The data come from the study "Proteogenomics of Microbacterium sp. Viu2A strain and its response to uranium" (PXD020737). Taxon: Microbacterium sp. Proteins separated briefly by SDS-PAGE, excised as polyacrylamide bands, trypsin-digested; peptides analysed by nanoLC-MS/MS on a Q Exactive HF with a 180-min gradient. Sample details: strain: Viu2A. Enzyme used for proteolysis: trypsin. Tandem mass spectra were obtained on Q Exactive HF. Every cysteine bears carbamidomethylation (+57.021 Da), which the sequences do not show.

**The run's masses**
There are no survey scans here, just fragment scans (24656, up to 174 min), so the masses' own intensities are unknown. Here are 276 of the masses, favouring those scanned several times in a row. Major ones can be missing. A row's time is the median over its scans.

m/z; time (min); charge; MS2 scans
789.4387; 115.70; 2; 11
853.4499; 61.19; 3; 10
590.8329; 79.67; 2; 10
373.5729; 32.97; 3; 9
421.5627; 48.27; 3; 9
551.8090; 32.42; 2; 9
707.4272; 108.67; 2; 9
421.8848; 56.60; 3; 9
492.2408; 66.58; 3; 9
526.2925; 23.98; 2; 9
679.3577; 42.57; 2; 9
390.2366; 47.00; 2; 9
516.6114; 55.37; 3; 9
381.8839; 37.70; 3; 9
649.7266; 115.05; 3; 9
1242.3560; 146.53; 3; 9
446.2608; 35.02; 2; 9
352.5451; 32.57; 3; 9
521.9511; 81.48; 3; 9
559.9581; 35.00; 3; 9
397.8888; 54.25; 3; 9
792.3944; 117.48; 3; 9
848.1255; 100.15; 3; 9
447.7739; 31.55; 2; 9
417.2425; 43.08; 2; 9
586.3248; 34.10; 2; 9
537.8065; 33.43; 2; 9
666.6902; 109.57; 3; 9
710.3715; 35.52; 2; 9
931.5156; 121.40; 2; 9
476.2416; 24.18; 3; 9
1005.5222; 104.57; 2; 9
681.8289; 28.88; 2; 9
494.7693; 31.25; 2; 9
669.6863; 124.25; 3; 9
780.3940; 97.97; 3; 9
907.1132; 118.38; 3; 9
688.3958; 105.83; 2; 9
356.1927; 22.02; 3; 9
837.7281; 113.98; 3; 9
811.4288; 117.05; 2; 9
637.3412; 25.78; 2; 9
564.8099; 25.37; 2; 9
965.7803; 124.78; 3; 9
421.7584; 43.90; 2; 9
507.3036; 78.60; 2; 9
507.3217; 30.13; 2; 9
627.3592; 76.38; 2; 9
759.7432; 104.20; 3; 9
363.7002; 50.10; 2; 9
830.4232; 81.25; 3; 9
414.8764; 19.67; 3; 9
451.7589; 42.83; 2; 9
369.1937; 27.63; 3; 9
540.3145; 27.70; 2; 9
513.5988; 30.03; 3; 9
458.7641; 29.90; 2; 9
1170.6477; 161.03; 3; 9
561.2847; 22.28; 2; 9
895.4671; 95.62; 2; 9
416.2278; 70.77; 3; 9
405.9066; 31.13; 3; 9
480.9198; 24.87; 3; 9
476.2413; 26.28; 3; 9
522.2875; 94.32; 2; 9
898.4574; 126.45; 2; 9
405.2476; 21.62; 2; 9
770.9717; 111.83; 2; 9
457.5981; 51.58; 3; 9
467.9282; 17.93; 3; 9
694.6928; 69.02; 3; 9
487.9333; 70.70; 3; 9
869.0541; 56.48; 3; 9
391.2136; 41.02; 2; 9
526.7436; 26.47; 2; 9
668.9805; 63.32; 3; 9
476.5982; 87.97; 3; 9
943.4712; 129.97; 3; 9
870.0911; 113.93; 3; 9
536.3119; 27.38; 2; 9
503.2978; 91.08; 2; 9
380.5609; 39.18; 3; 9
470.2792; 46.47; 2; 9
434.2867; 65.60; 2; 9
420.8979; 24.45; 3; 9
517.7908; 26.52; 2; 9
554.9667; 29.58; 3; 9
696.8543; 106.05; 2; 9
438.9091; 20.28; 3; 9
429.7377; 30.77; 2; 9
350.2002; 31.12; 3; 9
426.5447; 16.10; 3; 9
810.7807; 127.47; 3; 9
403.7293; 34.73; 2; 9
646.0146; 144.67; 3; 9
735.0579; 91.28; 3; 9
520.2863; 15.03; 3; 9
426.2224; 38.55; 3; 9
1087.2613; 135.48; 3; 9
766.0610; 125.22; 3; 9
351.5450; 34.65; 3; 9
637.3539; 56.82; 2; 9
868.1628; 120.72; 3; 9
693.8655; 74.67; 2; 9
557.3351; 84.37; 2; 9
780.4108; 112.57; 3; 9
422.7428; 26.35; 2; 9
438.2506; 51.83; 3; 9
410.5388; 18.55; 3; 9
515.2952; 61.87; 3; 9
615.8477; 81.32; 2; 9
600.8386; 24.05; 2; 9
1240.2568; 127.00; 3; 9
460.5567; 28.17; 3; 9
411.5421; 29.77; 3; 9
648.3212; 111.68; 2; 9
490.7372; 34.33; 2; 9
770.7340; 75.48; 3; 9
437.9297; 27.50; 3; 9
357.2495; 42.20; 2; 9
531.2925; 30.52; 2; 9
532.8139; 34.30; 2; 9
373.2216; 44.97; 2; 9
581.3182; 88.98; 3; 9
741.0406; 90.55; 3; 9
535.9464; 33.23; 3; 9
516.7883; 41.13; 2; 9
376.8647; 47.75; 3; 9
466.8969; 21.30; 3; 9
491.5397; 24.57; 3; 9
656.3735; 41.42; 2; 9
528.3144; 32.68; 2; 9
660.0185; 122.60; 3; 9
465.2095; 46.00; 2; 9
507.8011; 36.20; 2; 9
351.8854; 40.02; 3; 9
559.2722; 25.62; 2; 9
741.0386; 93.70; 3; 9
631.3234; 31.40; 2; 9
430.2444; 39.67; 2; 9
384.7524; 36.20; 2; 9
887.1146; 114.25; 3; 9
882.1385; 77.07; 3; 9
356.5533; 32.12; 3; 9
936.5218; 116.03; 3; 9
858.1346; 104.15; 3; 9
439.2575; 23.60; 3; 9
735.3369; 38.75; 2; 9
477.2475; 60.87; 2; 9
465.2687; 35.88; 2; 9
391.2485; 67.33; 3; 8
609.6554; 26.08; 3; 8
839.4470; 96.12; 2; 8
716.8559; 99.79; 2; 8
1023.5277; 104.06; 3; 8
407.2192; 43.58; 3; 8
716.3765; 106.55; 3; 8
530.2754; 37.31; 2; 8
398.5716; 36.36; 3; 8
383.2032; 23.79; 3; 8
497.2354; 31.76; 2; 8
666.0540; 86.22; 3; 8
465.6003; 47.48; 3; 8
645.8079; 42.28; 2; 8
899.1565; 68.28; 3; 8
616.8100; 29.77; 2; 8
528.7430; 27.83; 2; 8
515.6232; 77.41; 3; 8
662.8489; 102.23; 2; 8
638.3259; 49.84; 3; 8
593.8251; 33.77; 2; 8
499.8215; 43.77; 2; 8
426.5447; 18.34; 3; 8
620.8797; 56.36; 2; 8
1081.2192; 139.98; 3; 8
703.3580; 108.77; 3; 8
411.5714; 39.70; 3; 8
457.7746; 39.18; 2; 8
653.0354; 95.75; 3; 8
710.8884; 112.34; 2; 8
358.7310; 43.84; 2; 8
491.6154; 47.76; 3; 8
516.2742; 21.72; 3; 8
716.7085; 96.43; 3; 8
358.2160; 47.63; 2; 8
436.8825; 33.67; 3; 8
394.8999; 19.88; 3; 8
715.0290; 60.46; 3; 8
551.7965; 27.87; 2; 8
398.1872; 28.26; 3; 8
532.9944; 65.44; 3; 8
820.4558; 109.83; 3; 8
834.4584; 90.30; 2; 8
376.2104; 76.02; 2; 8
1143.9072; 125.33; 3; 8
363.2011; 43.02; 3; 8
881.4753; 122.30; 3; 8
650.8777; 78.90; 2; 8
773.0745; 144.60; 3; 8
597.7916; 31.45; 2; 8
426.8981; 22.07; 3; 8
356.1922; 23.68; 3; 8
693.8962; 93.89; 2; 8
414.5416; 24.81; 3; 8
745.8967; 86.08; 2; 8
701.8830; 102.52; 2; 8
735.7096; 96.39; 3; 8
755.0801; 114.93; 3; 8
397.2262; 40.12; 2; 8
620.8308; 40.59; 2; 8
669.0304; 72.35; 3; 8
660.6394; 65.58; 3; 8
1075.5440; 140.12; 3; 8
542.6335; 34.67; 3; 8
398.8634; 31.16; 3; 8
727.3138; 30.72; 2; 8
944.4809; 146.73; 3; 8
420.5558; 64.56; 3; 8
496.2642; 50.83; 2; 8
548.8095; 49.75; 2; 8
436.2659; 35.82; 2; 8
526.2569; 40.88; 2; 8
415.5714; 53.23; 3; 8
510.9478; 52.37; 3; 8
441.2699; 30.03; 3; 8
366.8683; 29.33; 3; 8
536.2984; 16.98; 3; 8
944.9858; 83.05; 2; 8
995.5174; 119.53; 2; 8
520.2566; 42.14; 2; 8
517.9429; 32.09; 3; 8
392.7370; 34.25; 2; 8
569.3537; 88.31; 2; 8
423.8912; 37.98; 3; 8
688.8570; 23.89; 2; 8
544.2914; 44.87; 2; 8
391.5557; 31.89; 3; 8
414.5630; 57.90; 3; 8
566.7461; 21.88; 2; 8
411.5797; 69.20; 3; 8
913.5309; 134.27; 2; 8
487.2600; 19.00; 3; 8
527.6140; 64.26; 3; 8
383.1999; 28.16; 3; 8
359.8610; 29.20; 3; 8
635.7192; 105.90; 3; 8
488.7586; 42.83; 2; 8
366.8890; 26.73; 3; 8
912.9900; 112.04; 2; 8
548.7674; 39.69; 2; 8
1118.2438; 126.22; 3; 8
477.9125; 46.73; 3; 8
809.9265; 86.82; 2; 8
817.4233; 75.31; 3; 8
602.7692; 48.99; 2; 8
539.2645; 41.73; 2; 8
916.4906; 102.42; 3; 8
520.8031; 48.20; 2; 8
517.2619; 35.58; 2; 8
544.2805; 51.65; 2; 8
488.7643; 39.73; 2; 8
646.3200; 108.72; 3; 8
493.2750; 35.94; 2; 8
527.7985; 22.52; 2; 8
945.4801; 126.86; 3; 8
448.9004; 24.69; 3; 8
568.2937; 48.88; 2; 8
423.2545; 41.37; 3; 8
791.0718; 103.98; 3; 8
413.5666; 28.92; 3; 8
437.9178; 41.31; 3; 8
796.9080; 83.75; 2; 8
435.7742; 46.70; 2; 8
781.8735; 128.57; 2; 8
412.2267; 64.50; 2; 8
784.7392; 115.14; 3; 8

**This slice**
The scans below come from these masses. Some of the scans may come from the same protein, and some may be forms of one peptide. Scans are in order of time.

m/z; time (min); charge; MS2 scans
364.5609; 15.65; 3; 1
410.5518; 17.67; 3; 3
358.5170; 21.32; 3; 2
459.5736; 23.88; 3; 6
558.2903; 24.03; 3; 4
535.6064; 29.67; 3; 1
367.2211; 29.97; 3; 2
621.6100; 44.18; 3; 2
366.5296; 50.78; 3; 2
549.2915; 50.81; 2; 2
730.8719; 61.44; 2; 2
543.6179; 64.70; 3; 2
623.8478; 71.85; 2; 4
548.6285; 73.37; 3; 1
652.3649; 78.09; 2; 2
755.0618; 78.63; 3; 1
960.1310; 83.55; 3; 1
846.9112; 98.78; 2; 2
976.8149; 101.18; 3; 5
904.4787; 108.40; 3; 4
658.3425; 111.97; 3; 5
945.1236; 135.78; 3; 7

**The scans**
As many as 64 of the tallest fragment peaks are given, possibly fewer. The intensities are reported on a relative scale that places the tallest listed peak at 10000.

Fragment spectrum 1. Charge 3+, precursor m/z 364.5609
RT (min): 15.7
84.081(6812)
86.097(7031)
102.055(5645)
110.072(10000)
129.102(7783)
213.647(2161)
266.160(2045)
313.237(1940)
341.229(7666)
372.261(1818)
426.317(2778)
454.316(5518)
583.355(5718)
Labelled peaks: 84.081 (K-NH3 immonium); 86.097 (L/I immonium); 102.055 (E immonium); 110.072 (H immonium); 129.102 (y1-H2O+); 266.160 (internal HK); 313.237 (a3+); 341.229 (b3+); 372.261 (y3+); 426.317 (a4+); 454.316 (b4+); 583.355 (b5+)
ID: RLAIEHKPK, probability 70% or RLALEHKPK, probability 25%
From: Serine hydroxymethyltransferase (NMQ05_05625, A0ACD4B882, Microbacterium maritypicum)

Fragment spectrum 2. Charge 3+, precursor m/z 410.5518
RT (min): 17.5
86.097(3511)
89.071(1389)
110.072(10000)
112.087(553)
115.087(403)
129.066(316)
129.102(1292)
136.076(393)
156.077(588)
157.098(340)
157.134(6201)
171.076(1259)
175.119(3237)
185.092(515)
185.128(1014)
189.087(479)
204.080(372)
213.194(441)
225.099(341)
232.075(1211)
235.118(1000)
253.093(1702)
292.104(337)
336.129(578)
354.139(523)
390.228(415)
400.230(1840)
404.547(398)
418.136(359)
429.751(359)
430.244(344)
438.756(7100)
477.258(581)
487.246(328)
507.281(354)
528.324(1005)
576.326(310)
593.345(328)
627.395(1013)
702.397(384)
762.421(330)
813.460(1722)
Labelled peaks: 110.072 (H immonium); 112.087 (R-NH3 immonium); 136.076 (Y immonium); 157.098 (internal PS-CO); 175.119 (y1+); 185.092 (internal PS); 189.087 (a2+); 225.099 (internal DH-CO); 235.118 (internal HP); 253.093 (internal DH); 336.129 (b3-H2O+); 354.139 (b3+); 390.228 (y6++); 404.547 (parent-H2O+++); 429.751 (y7-H2O++); 430.244 (y7-NH3++); 438.756 (y7++); 477.258 (y3-NH3+); 507.281 (y8++); 576.326 (y4-NH3+); 593.345 (y4+); 762.421 (y6-NH3+)
ID: TDHPSVVYRR, probability 99%
From: Ribosome hibernation promoting factor (raiA, A0AAD3X458, Microbacterium maritypicum)

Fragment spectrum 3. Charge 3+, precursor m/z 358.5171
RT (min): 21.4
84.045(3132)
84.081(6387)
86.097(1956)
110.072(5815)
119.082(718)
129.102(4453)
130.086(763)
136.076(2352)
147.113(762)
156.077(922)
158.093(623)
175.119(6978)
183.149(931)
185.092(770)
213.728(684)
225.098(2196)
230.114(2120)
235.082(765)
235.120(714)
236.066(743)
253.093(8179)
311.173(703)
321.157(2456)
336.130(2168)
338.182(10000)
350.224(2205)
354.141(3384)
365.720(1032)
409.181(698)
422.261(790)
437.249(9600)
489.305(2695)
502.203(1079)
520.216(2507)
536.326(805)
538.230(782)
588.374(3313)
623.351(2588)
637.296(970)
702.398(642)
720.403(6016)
Against scan 2, this peptide measures about 156.10 Da lighter. Shared peaks include that scan's b3+ and y1+. Moved by the same mass: scan 2's y4+ to 437.249 (y3+ here).
Labelled peaks: 110.072 (H immonium); 136.076 (Y immonium); 158.093 (y1-NH3+); 175.119 (y1+); 185.092 (internal PS); 225.098 (internal DH-CO); 235.120 (internal HP); 253.093 (internal DH); 321.157 (y2-NH3+); 336.130 (b3-H2O+); 338.182 (y2+); 354.141 (b3+); 437.249 (y3+); 520.216 (b5-H2O+); 536.326 (y4+); 538.230 (b5+); 623.351 (y5+); 637.296 (b6+); 702.398 (y6-H2O+); 720.403 (y6+)
ID: TDHPSVVYR, probability 99%
From: Ribosome hibernation promoting factor (raiA, A0AAD3X458, Microbacterium maritypicum)

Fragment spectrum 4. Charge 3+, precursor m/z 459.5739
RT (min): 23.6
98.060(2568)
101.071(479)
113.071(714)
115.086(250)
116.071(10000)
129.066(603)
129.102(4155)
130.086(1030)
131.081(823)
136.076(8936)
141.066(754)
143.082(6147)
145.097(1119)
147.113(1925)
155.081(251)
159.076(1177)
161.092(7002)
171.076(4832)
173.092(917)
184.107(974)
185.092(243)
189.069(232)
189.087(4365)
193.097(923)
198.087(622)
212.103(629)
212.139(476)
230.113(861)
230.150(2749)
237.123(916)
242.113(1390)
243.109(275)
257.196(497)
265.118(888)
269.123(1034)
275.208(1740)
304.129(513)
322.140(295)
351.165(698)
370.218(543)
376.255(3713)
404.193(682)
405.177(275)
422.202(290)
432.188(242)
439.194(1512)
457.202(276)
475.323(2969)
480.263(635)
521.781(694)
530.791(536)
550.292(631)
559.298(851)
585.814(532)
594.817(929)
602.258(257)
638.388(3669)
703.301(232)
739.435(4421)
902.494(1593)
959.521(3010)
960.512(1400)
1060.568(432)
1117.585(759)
Labelled peaks: 101.071 (internal AG-CO); 129.066 (internal AG); 129.102 (y1-H2O+); 130.086 (y1-NH3+); 131.081 (internal GT-CO); 136.076 (Y immonium); 141.066 (internal GT-H2O); 145.097 (internal TA-CO); 147.113 (y1+); 155.081 (internal TA-H2O); 159.076 (internal GT); 161.092 (a2+); 171.076 (b2-H2O+); 173.092 (internal TA); 189.087 (b2+); 212.103 (internal TAG-H2O); 212.139 (internal TK-H2O); 230.113 (internal TAG); 230.150 (internal TK); 237.123 (internal YT-CO); 242.113 (b3-H2O+); 257.196 (y2-H2O+); 265.118 (internal YT); 275.208 (y2+); 304.129 (internal TGY-H2O); 322.140 (internal TGY); 370.218 (y6++); 376.255 (y3+); 457.202 (b6-H2O+); 475.323 (y4+); 480.263 (y8++); 521.781 (y9-H2O++); 530.791 (y9++); 550.292 (y10-H2O++); 559.298 (y10++); 585.814 (y11-H2O++); 594.817 (y11++); 638.388 (y5+); 739.435 (y6+); 902.494 (y7+); 959.521 (y8+); 1060.568 (y9+); 1117.585 (y10+)
ID: STAGTGYTYVTKK, probability 99%
From: 50S ribosomal protein L33 (rpmG, A0ACD4B5S9, Microbacterium maritypicum)

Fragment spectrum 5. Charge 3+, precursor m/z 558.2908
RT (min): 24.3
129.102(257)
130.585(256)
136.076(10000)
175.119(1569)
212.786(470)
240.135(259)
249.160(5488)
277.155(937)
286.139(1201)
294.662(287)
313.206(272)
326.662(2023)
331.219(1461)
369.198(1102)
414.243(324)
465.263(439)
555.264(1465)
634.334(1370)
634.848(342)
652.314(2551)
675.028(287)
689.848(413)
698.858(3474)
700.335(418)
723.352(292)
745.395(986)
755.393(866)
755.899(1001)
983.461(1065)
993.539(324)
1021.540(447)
Labelled peaks: 136.076 (Y immonium); 175.119 (y1+); 249.160 (a2+); 277.155 (b2+); 326.662 (y6++); 369.198 (y3+); 414.243 (internal EKR); 555.264 (y5+); 634.334 (y11++); 652.314 (y6+); 689.848 (y12-H2O++); 698.858 (y12++); 723.352 (y7+); 755.393 (y13++); 755.899 (y13++ isotope); 983.461 (y9+); 1021.540 (b8+)
ID: YLEKRPYAPGEHGR, probability 99%
From: 30S ribosomal protein S4 (rpsD, A0ACD4BAF8, Microbacterium maritypicum)

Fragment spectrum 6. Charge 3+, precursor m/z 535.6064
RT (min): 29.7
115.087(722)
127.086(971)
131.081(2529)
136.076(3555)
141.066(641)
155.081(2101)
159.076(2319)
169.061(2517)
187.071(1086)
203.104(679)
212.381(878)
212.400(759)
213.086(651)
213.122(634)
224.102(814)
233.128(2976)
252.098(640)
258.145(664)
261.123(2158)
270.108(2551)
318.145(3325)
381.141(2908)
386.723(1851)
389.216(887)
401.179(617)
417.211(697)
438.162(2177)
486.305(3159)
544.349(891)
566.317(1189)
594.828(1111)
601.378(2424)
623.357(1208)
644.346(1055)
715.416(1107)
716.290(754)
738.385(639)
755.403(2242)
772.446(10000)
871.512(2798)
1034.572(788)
Labelled peaks: 127.086 (internal GP-CO); 136.076 (Y immonium); 155.081 (internal GP); 159.076 (a2+); 169.061 (b2-H2O+); 187.071 (b2+); 233.128 (internal PY-CO); 261.123 (internal PY); 270.108 (b3-H2O+); 318.145 (internal GPY); 386.723 (y8++); 417.211 (internal GPYV); 544.349 (y5+); 566.317 (y11++); 594.828 (y12++); 601.378 (y6+); 715.416 (y7+); 716.290 (b7-H2O+); 738.385 (y15++); 772.446 (y8+); 871.512 (y9+); 1034.572 (y10+)
ID: EGTEGPYVGNGGAIRK, probability 99%
From: 3-isopropylmalate dehydrogenase (leuB, A0AAD4A025, Microbacterium maritypicum)

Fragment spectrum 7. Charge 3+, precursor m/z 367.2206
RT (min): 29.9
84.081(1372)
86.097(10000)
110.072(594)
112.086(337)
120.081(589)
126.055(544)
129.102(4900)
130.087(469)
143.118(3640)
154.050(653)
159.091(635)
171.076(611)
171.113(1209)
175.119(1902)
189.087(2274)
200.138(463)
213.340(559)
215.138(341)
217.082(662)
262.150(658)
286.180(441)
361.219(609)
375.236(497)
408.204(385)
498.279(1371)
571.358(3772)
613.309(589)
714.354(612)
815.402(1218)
Labelled peaks: 84.081 (K-NH3 immonium); 86.097 (L/I immonium); 112.086 (R-NH3 immonium); 175.119 (y1+); 189.087 (a2+); 200.138 (internal AK); 217.082 (b2+); 262.150 (y2+); 286.180 (y5++); 361.219 (parent-H2O+++); 375.236 (y3+); 571.358 (y5+)
ID: SEIAKPVLSR, probability 99%
From: Uroporphyrinogen-III synthase (NMQ05_16295, A0ACD4B4N8, Microbacterium maritypicum)
Probable co-eluting peptide: LGITTDHVSR/3 at m/z 366.87, with 171.113 (b2+); 498.279 (y4+); 613.309 (y5+); 714.354 (y6+); 815.402 (y7+)

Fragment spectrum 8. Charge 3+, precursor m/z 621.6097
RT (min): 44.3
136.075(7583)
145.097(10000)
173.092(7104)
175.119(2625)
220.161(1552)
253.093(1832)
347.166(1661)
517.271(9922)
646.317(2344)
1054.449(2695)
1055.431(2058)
Labelled peaks: 136.075 (Y immonium); 145.097 (a2+); 173.092 (b2+); 175.119 (y1+); 253.093 (internal DH); 347.166 (y3+); 517.271 (y5+); 646.317 (y6+); 1054.449 (b10+)
ID: TALADHDQSDYEGLGDR, probability 90%
From: ABC-F family ATP-binding cassette domain-containing protein (F6W70_14875, A0AAD3X217, Microbacterium maritypicum)

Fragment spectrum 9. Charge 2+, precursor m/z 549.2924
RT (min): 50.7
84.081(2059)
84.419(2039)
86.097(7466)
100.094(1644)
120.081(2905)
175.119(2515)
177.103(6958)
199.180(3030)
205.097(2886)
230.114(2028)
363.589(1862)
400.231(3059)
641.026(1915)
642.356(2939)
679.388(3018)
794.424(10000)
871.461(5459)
Labelled peaks: 84.081 (K-NH3 immonium); 120.081 (F immonium); 175.119 (y1+); 177.103 (a2+); 205.097 (b2+); 679.388 (y6+); 794.424 (y7+)
ID: GFVDSAFAKR, probability 90%
From: Aminomethyltransferase (gcvT, A0A4Y4B4X4, Microbacterium maritypicum)

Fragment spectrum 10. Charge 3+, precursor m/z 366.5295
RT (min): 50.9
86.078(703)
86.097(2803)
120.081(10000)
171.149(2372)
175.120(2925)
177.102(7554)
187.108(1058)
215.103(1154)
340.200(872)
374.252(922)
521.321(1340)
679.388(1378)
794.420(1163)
The same neutral mass as scan 9, in a different charge state and at about the same time. The peaks in common include scan 9's y1+, y6+ and y7+.
Labelled peaks: 120.081 (F immonium); 175.120 (y1+); 177.102 (a2+); 187.108 (internal VD-CO); 215.103 (internal VD); 340.200 (y6++); 374.252 (y3+); 521.321 (y4+); 679.388 (y6+); 794.420 (y7+)
ID: GFVDSAFAKR, probability 99%
From: Aminomethyltransferase (gcvT, A0A4Y4B4X4, Microbacterium maritypicum)

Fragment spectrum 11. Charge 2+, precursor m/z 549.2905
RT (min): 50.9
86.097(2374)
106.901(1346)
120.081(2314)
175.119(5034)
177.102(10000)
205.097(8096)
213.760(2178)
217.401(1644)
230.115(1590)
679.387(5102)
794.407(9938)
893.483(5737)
Same neutral mass as scan 10, in a different charge state and at about the same time. Recurring here: that scan's y1+, y6+ and y7+.
Labelled peaks: 120.081 (F immonium); 175.119 (y1+); 177.102 (a2+); 205.097 (b2+); 679.387 (y6+); 794.407 (y7+); 893.483 (y8+)
ID: GFVDSAFAKR, probability 90%
From: Aminomethyltransferase (gcvT, A0A4Y4B4X4, Microbacterium maritypicum)

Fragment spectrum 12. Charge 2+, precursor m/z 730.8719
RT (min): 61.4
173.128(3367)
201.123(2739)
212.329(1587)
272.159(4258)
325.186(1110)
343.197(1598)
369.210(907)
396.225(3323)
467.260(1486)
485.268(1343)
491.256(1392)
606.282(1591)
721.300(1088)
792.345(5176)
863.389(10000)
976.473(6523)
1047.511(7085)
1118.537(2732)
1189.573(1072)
Labelled peaks: 173.128 (a2+); 201.123 (b2+); 272.159 (b3+); 325.186 (b4-H2O+); 343.197 (b4+); 396.225 (b5-H2O+); 467.260 (b6-H2O+); 485.268 (b6+); 491.256 (y5+); 606.282 (y6+); 721.300 (y7+); 792.345 (y8+); 863.389 (y9+); 976.473 (y10+); 1047.511 (y11+); 1118.537 (y12+); 1189.573 (y13+)
ID: SLAAAALAADDASSAR, probability 99%
From: Phosphoenolpyruvate-protein phosphotransferase (MLI01_12050, A0A4Y4B7D5, Microbacterium maritypicum)

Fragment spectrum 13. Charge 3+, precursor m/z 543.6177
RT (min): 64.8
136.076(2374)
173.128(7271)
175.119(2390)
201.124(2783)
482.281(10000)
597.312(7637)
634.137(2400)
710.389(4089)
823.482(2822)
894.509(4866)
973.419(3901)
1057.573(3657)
Labelled peaks: 136.076 (Y immonium); 173.128 (a2+); 175.119 (y1+); 201.124 (b2+); 482.281 (y4+); 597.312 (y5+); 710.389 (y6+); 823.482 (y7+); 894.509 (y8+); 1057.573 (y9+)
ID: VTDQQYAILDGHLR, probability 99%
From: ABC-F family ATP-binding cassette domain-containing protein (F6W70_14875, A0AAD3X217, Microbacterium maritypicum)

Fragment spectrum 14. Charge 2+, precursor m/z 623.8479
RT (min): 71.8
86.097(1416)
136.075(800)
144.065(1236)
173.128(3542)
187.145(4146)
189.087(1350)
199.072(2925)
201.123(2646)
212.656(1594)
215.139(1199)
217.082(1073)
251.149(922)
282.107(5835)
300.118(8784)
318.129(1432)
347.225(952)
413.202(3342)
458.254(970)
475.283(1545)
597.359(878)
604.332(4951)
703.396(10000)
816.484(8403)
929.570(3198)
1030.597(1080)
Labelled peaks: 86.097 (L/I immonium); 173.128 (internal SI-CO); 187.145 (internal TL-CO); 189.087 (a2+); 199.072 (b2-H2O+); 201.123 (internal SI); 215.139 (internal TL); 217.082 (b2+); 300.118 (b3-H2O+); 318.129 (b3+); 347.225 (y3+); 413.202 (b4-H2O+); 458.254 (y4-NH3+); 475.283 (y4+); 604.332 (y5+); 703.396 (y6+); 816.484 (y7+); 929.570 (y8+); 1030.597 (y9+)
ID: DTTLLVEQSIK, probability 99%
From: Sugar ABC transporter substrate-binding protein (xylF, A0A4Y4BA09, Microbacterium maritypicum)

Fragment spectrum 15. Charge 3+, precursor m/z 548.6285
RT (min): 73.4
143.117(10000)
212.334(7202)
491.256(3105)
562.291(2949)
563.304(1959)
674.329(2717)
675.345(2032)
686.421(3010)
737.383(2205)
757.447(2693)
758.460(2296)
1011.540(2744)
Labelled peaks: 143.117 (a2+); 491.256 (y5+); 562.291 (y6+); 737.383 (y14++); 1011.540 (b9+)
ID: AVIERLEEAAAATGSR, probability 90%
From: Riboflavin biosynthesis protein (F6W70_06745, A0AAD3X4G4, Microbacterium maritypicum)

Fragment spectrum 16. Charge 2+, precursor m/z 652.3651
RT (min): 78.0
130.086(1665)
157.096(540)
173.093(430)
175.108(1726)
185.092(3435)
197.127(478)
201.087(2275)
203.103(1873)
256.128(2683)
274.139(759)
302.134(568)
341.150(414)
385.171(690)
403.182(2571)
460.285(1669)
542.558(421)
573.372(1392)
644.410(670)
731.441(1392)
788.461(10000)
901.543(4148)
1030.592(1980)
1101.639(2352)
Labelled peaks: 173.093 (internal TA); 175.108 (a2+); 185.092 (b2-H2O+); 201.087 (internal AE); 203.103 (b2+); 256.128 (b3-H2O+); 274.139 (b3+); 302.134 (internal TAE); 385.171 (b4-H2O+); 403.182 (b4+); 460.285 (y4+); 573.372 (y5+); 644.410 (y6+); 731.441 (y7+); 788.461 (y8+); 901.543 (y9+); 1030.592 (y10+)
ID: TTAEIGSAITARL, probability 99%
From: 3-isopropylmalate dehydrogenase (leuB, A0AAD4A025, Microbacterium maritypicum)

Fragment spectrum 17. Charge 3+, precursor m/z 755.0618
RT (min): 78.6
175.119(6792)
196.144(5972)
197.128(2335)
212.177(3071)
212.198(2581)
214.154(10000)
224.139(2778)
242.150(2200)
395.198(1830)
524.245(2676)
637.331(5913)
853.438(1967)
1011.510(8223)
Labelled peaks: 175.119 (y1+); 214.154 (a2+); 224.139 (b2-H2O+); 242.150 (b2+); 524.245 (y4+); 637.331 (y5+); 853.438 (y16++); 1011.510 (y19++)
ID: QLSTQVEAARDAGVTVIAYDR, probability 90%
From: Sugar ABC transporter substrate-binding protein (xylF, A0A4Y4BA09, Microbacterium maritypicum)

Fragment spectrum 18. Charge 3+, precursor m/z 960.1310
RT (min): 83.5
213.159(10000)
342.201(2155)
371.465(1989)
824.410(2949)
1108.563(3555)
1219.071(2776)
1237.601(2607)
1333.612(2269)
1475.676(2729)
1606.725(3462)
Labelled peaks: 213.159 (b2+); 342.201 (b3+); 824.410 (y8+); 1108.563 (y12+); 1237.601 (y13+); 1333.612 (y27++)
ID: LVETGADSEVATVMTHEGGAVSTSLSSSR, probability 60%
From: Gfo/Idh/MocA family oxidoreductase (NMQ05_12830, A0ACD4B366, Microbacterium maritypicum), if the peptide is right

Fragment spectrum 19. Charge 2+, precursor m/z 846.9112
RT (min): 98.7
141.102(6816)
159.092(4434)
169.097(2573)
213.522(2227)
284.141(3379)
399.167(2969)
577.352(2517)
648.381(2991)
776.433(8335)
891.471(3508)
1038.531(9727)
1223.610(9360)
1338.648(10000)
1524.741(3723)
Labelled peaks: 141.102 (a2+); 159.092 (W immonium); 169.097 (b2+); 284.141 (internal PW); 399.167 (internal PWD); 577.352 (y5+); 648.381 (y6+); 776.433 (y7+); 891.471 (y8+); 1038.531 (y9+); 1223.610 (y11+); 1338.648 (y12+); 1524.741 (y13+)
ID: APWDGQFDQAGVFVR, probability 99%
From: DUF1349 domain-containing protein (MLI01_11260, A0A4Y4B367, Microbacterium maritypicum)

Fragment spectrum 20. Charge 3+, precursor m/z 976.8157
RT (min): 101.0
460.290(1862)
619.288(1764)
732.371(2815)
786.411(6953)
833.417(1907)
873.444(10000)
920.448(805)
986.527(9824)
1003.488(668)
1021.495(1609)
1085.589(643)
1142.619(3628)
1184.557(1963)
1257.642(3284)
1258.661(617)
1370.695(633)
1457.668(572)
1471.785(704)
Labelled peaks: 460.290 (y4+); 619.288 (b5+); 732.371 (b6+); 786.411 (y7+); 833.417 (b7+); 873.444 (y8+); 920.448 (b8+); 986.527 (y9+); 1003.488 (b9-H2O+); 1021.495 (b9+); 1085.589 (y10+); 1142.619 (y11+); 1184.557 (b10+); 1257.642 (y12+); 1457.668 (b13+); 1471.785 (y14+)
ID: RM(+15.99)DSILTSTYGSETLDGVLSPNDTLAR, probability 99%
From: Sugar ABC transporter substrate-binding protein (xylF, A0A4Y4BA09, Microbacterium maritypicum)

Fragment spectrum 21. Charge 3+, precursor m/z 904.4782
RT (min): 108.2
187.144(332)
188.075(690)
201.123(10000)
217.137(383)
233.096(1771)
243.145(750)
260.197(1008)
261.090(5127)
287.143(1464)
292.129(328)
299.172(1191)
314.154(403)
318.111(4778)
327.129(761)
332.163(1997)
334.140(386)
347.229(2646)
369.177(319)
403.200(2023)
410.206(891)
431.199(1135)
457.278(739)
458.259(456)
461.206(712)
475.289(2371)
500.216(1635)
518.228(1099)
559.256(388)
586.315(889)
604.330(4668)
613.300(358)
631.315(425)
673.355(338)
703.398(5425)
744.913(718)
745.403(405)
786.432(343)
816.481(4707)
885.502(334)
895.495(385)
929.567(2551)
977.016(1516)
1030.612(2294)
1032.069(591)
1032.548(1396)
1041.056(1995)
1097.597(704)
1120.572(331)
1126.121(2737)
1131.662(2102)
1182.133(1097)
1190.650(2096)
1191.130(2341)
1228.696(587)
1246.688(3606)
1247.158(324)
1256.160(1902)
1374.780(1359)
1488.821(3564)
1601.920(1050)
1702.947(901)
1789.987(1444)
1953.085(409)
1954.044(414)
Relative to scan 14, the neutral mass is about 1464.73 Da heavier. The peaks in common include that scan's y3+, y4+, y5+, y6+, y7+, y8+ and y9+.
Labelled peaks: 201.123 (b2+); 233.096 (internal ME-CO); 243.145 (internal NK); 260.197 (y2+); 261.090 (internal ME); 292.129 (internal QY); 299.172 (internal GIQ); 314.154 (b3-H2O+); 318.111 (internal MEG); 332.163 (b3+); 347.229 (y3+); 457.278 (y4-H2O+); 458.259 (y4-NH3+); 461.206 (b4+); 475.289 (y4+); 500.216 (b5-H2O+); 518.228 (b5+); 586.315 (y5-H2O+); 604.330 (y5+); 613.300 (b6-H2O+); 631.315 (b6+); 703.398 (y6+); 744.913 (y13++); 816.481 (y7+); 895.495 (y16++); 929.567 (y8+); 977.016 (y17++); 1030.612 (y9+); 1032.069 (y18-H2O++); 1032.548 (y18-NH3++); 1041.056 (y18++); 1097.597 (y19++); 1126.121 (y20++); 1131.662 (y10+); 1182.133 (y21-NH3++); 1190.650 (y21++); 1228.696 (y11-H2O+); 1246.688 (y11+); 1247.158 (y22-H2O++); 1256.160 (y22++); 1374.780 (y12+); 1488.821 (y13+); 1601.920 (y14+); 1702.947 (y15+); 1789.987 (y16+)
ID: SIMEGIQYSTINKDTTLLVEQSIK, probability 99%
From: Sugar ABC transporter substrate-binding protein (xylF, A0A4Y4BA09, Microbacterium maritypicum)

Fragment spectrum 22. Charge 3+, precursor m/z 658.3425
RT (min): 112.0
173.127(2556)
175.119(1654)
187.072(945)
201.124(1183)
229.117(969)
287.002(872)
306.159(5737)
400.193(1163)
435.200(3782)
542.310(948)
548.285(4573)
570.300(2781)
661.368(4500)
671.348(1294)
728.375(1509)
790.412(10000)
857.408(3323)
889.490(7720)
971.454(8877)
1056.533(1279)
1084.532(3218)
Labelled peaks: 175.119 (y1+); 187.072 (internal GE); 201.124 (internal VE-CO); 229.117 (internal VE); 306.159 (y2+); 400.193 (b3+); 435.200 (y3+); 548.285 (y4+); 570.300 (b5+); 661.368 (y5+); 671.348 (b6+); 728.375 (b7+); 790.412 (y6+); 857.408 (b8+); 971.454 (b9+); 1084.532 (b10+)
ID: RQDGLTGENLVELLEMR, probability 99%
From: 30S ribosomal protein S4 (rpsD, A0ACD4BAF8, Microbacterium maritypicum)

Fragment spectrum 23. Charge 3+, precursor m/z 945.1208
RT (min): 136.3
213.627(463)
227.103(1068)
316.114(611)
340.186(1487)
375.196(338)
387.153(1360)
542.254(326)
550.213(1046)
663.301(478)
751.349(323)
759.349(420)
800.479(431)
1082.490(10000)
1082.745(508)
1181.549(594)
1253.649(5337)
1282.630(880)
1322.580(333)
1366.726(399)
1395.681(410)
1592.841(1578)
Labelled peaks: none
ID: unassigned

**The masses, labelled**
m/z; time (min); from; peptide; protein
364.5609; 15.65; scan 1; RLAIEHKPK (I or L uncertain); Serine hydroxymethyltransferase (A0ACD4B882)
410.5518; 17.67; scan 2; TDHPSVVYRR; raiA
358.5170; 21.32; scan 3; TDHPSVVYR; raiA
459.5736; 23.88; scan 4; STAGTGYTYVTKK; rpmG
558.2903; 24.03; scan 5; YLEKRPYAPGEHGR; rpsD
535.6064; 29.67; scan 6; EGTEGPYVGNGGAIRK; leuB
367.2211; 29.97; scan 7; SEIAKPVLSR; Uroporphyrinogen-III synthase (A0ACD4B4N8)
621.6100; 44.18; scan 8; TALADHDQSDYEGLGDR; ABC-F family ATP-binding cassette domain-containing protein (A0AAD3X217)
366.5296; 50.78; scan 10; GFVDSAFAKR; gcvT
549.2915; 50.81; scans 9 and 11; GFVDSAFAKR; gcvT
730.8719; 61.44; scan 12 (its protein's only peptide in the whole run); SLAAAALAADDASSAR; Phosphoenolpyruvate-protein phosphotransferase (A0A4Y4B7D5) (rests on one peptide)
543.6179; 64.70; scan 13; VTDQQYAILDGHLR; ABC-F family ATP-binding cassette domain-containing protein (A0AAD3X217)
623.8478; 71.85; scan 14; DTTLLVEQSIK; xylF
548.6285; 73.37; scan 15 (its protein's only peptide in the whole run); AVIERLEEAAAATGSR; Riboflavin biosynthesis protein (A0AAD3X4G4) (rests on one peptide)
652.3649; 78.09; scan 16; TTAEIGSAITARL; leuB
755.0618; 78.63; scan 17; QLSTQVEAARDAGVTVIAYDR; xylF
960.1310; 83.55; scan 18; LVETGADSEVATVMTHEGGAVSTSLSSSR (uncertain); Gfo/Idh/MocA family oxidoreductase (A0ACD4B366), if the peptide is right
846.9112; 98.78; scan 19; APWDGQFDQAGVFVR; DUF1349 domain-containing protein (A0A4Y4B367)
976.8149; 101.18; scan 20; RM(+15.99)DSILTSTYGSETLDGVLSPNDTLAR; xylF
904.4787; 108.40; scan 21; SIMEGIQYSTINKDTTLLVEQSIK; xylF
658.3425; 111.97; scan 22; RQDGLTGENLVELLEMR; rpsD
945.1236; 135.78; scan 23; unassigned; -

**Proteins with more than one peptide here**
- Scans 2 and 3: 2 peptides of Ribosome hibernation promoting factor (raiA, A0AAD3X458, Microbacterium maritypicum). These scans cover residues 187-196 of its 218 residues.
- Scans 5 and 22: 2 peptides of 30S ribosomal protein S4 (rpsD, A0ACD4BAF8, Microbacterium maritypicum). These scans cover residues 28-41 and 80-96 of its 209 residues.
- Scans 6 and 16: 2 peptides of 3-isopropylmalate dehydrogenase (leuB, A0AAD4A025, Microbacterium maritypicum). These scans cover residues 134-149 and 335-347 of its 347 residues.
- Scans 8 and 13: 2 peptides of ABC-F family ATP-binding cassette domain-containing protein (F6W70_14875, A0AAD3X217, Microbacterium maritypicum). These scans cover residues 481-494 and 565-581 of its 607 residues.
- Scans 14, 17, 20 and 21: 4 peptides of Sugar ABC transporter substrate-binding protein (xylF, A0A4Y4BA09, Microbacterium maritypicum). These scans cover residues 115-135, 235-261 and 289-312 of its 371 residues.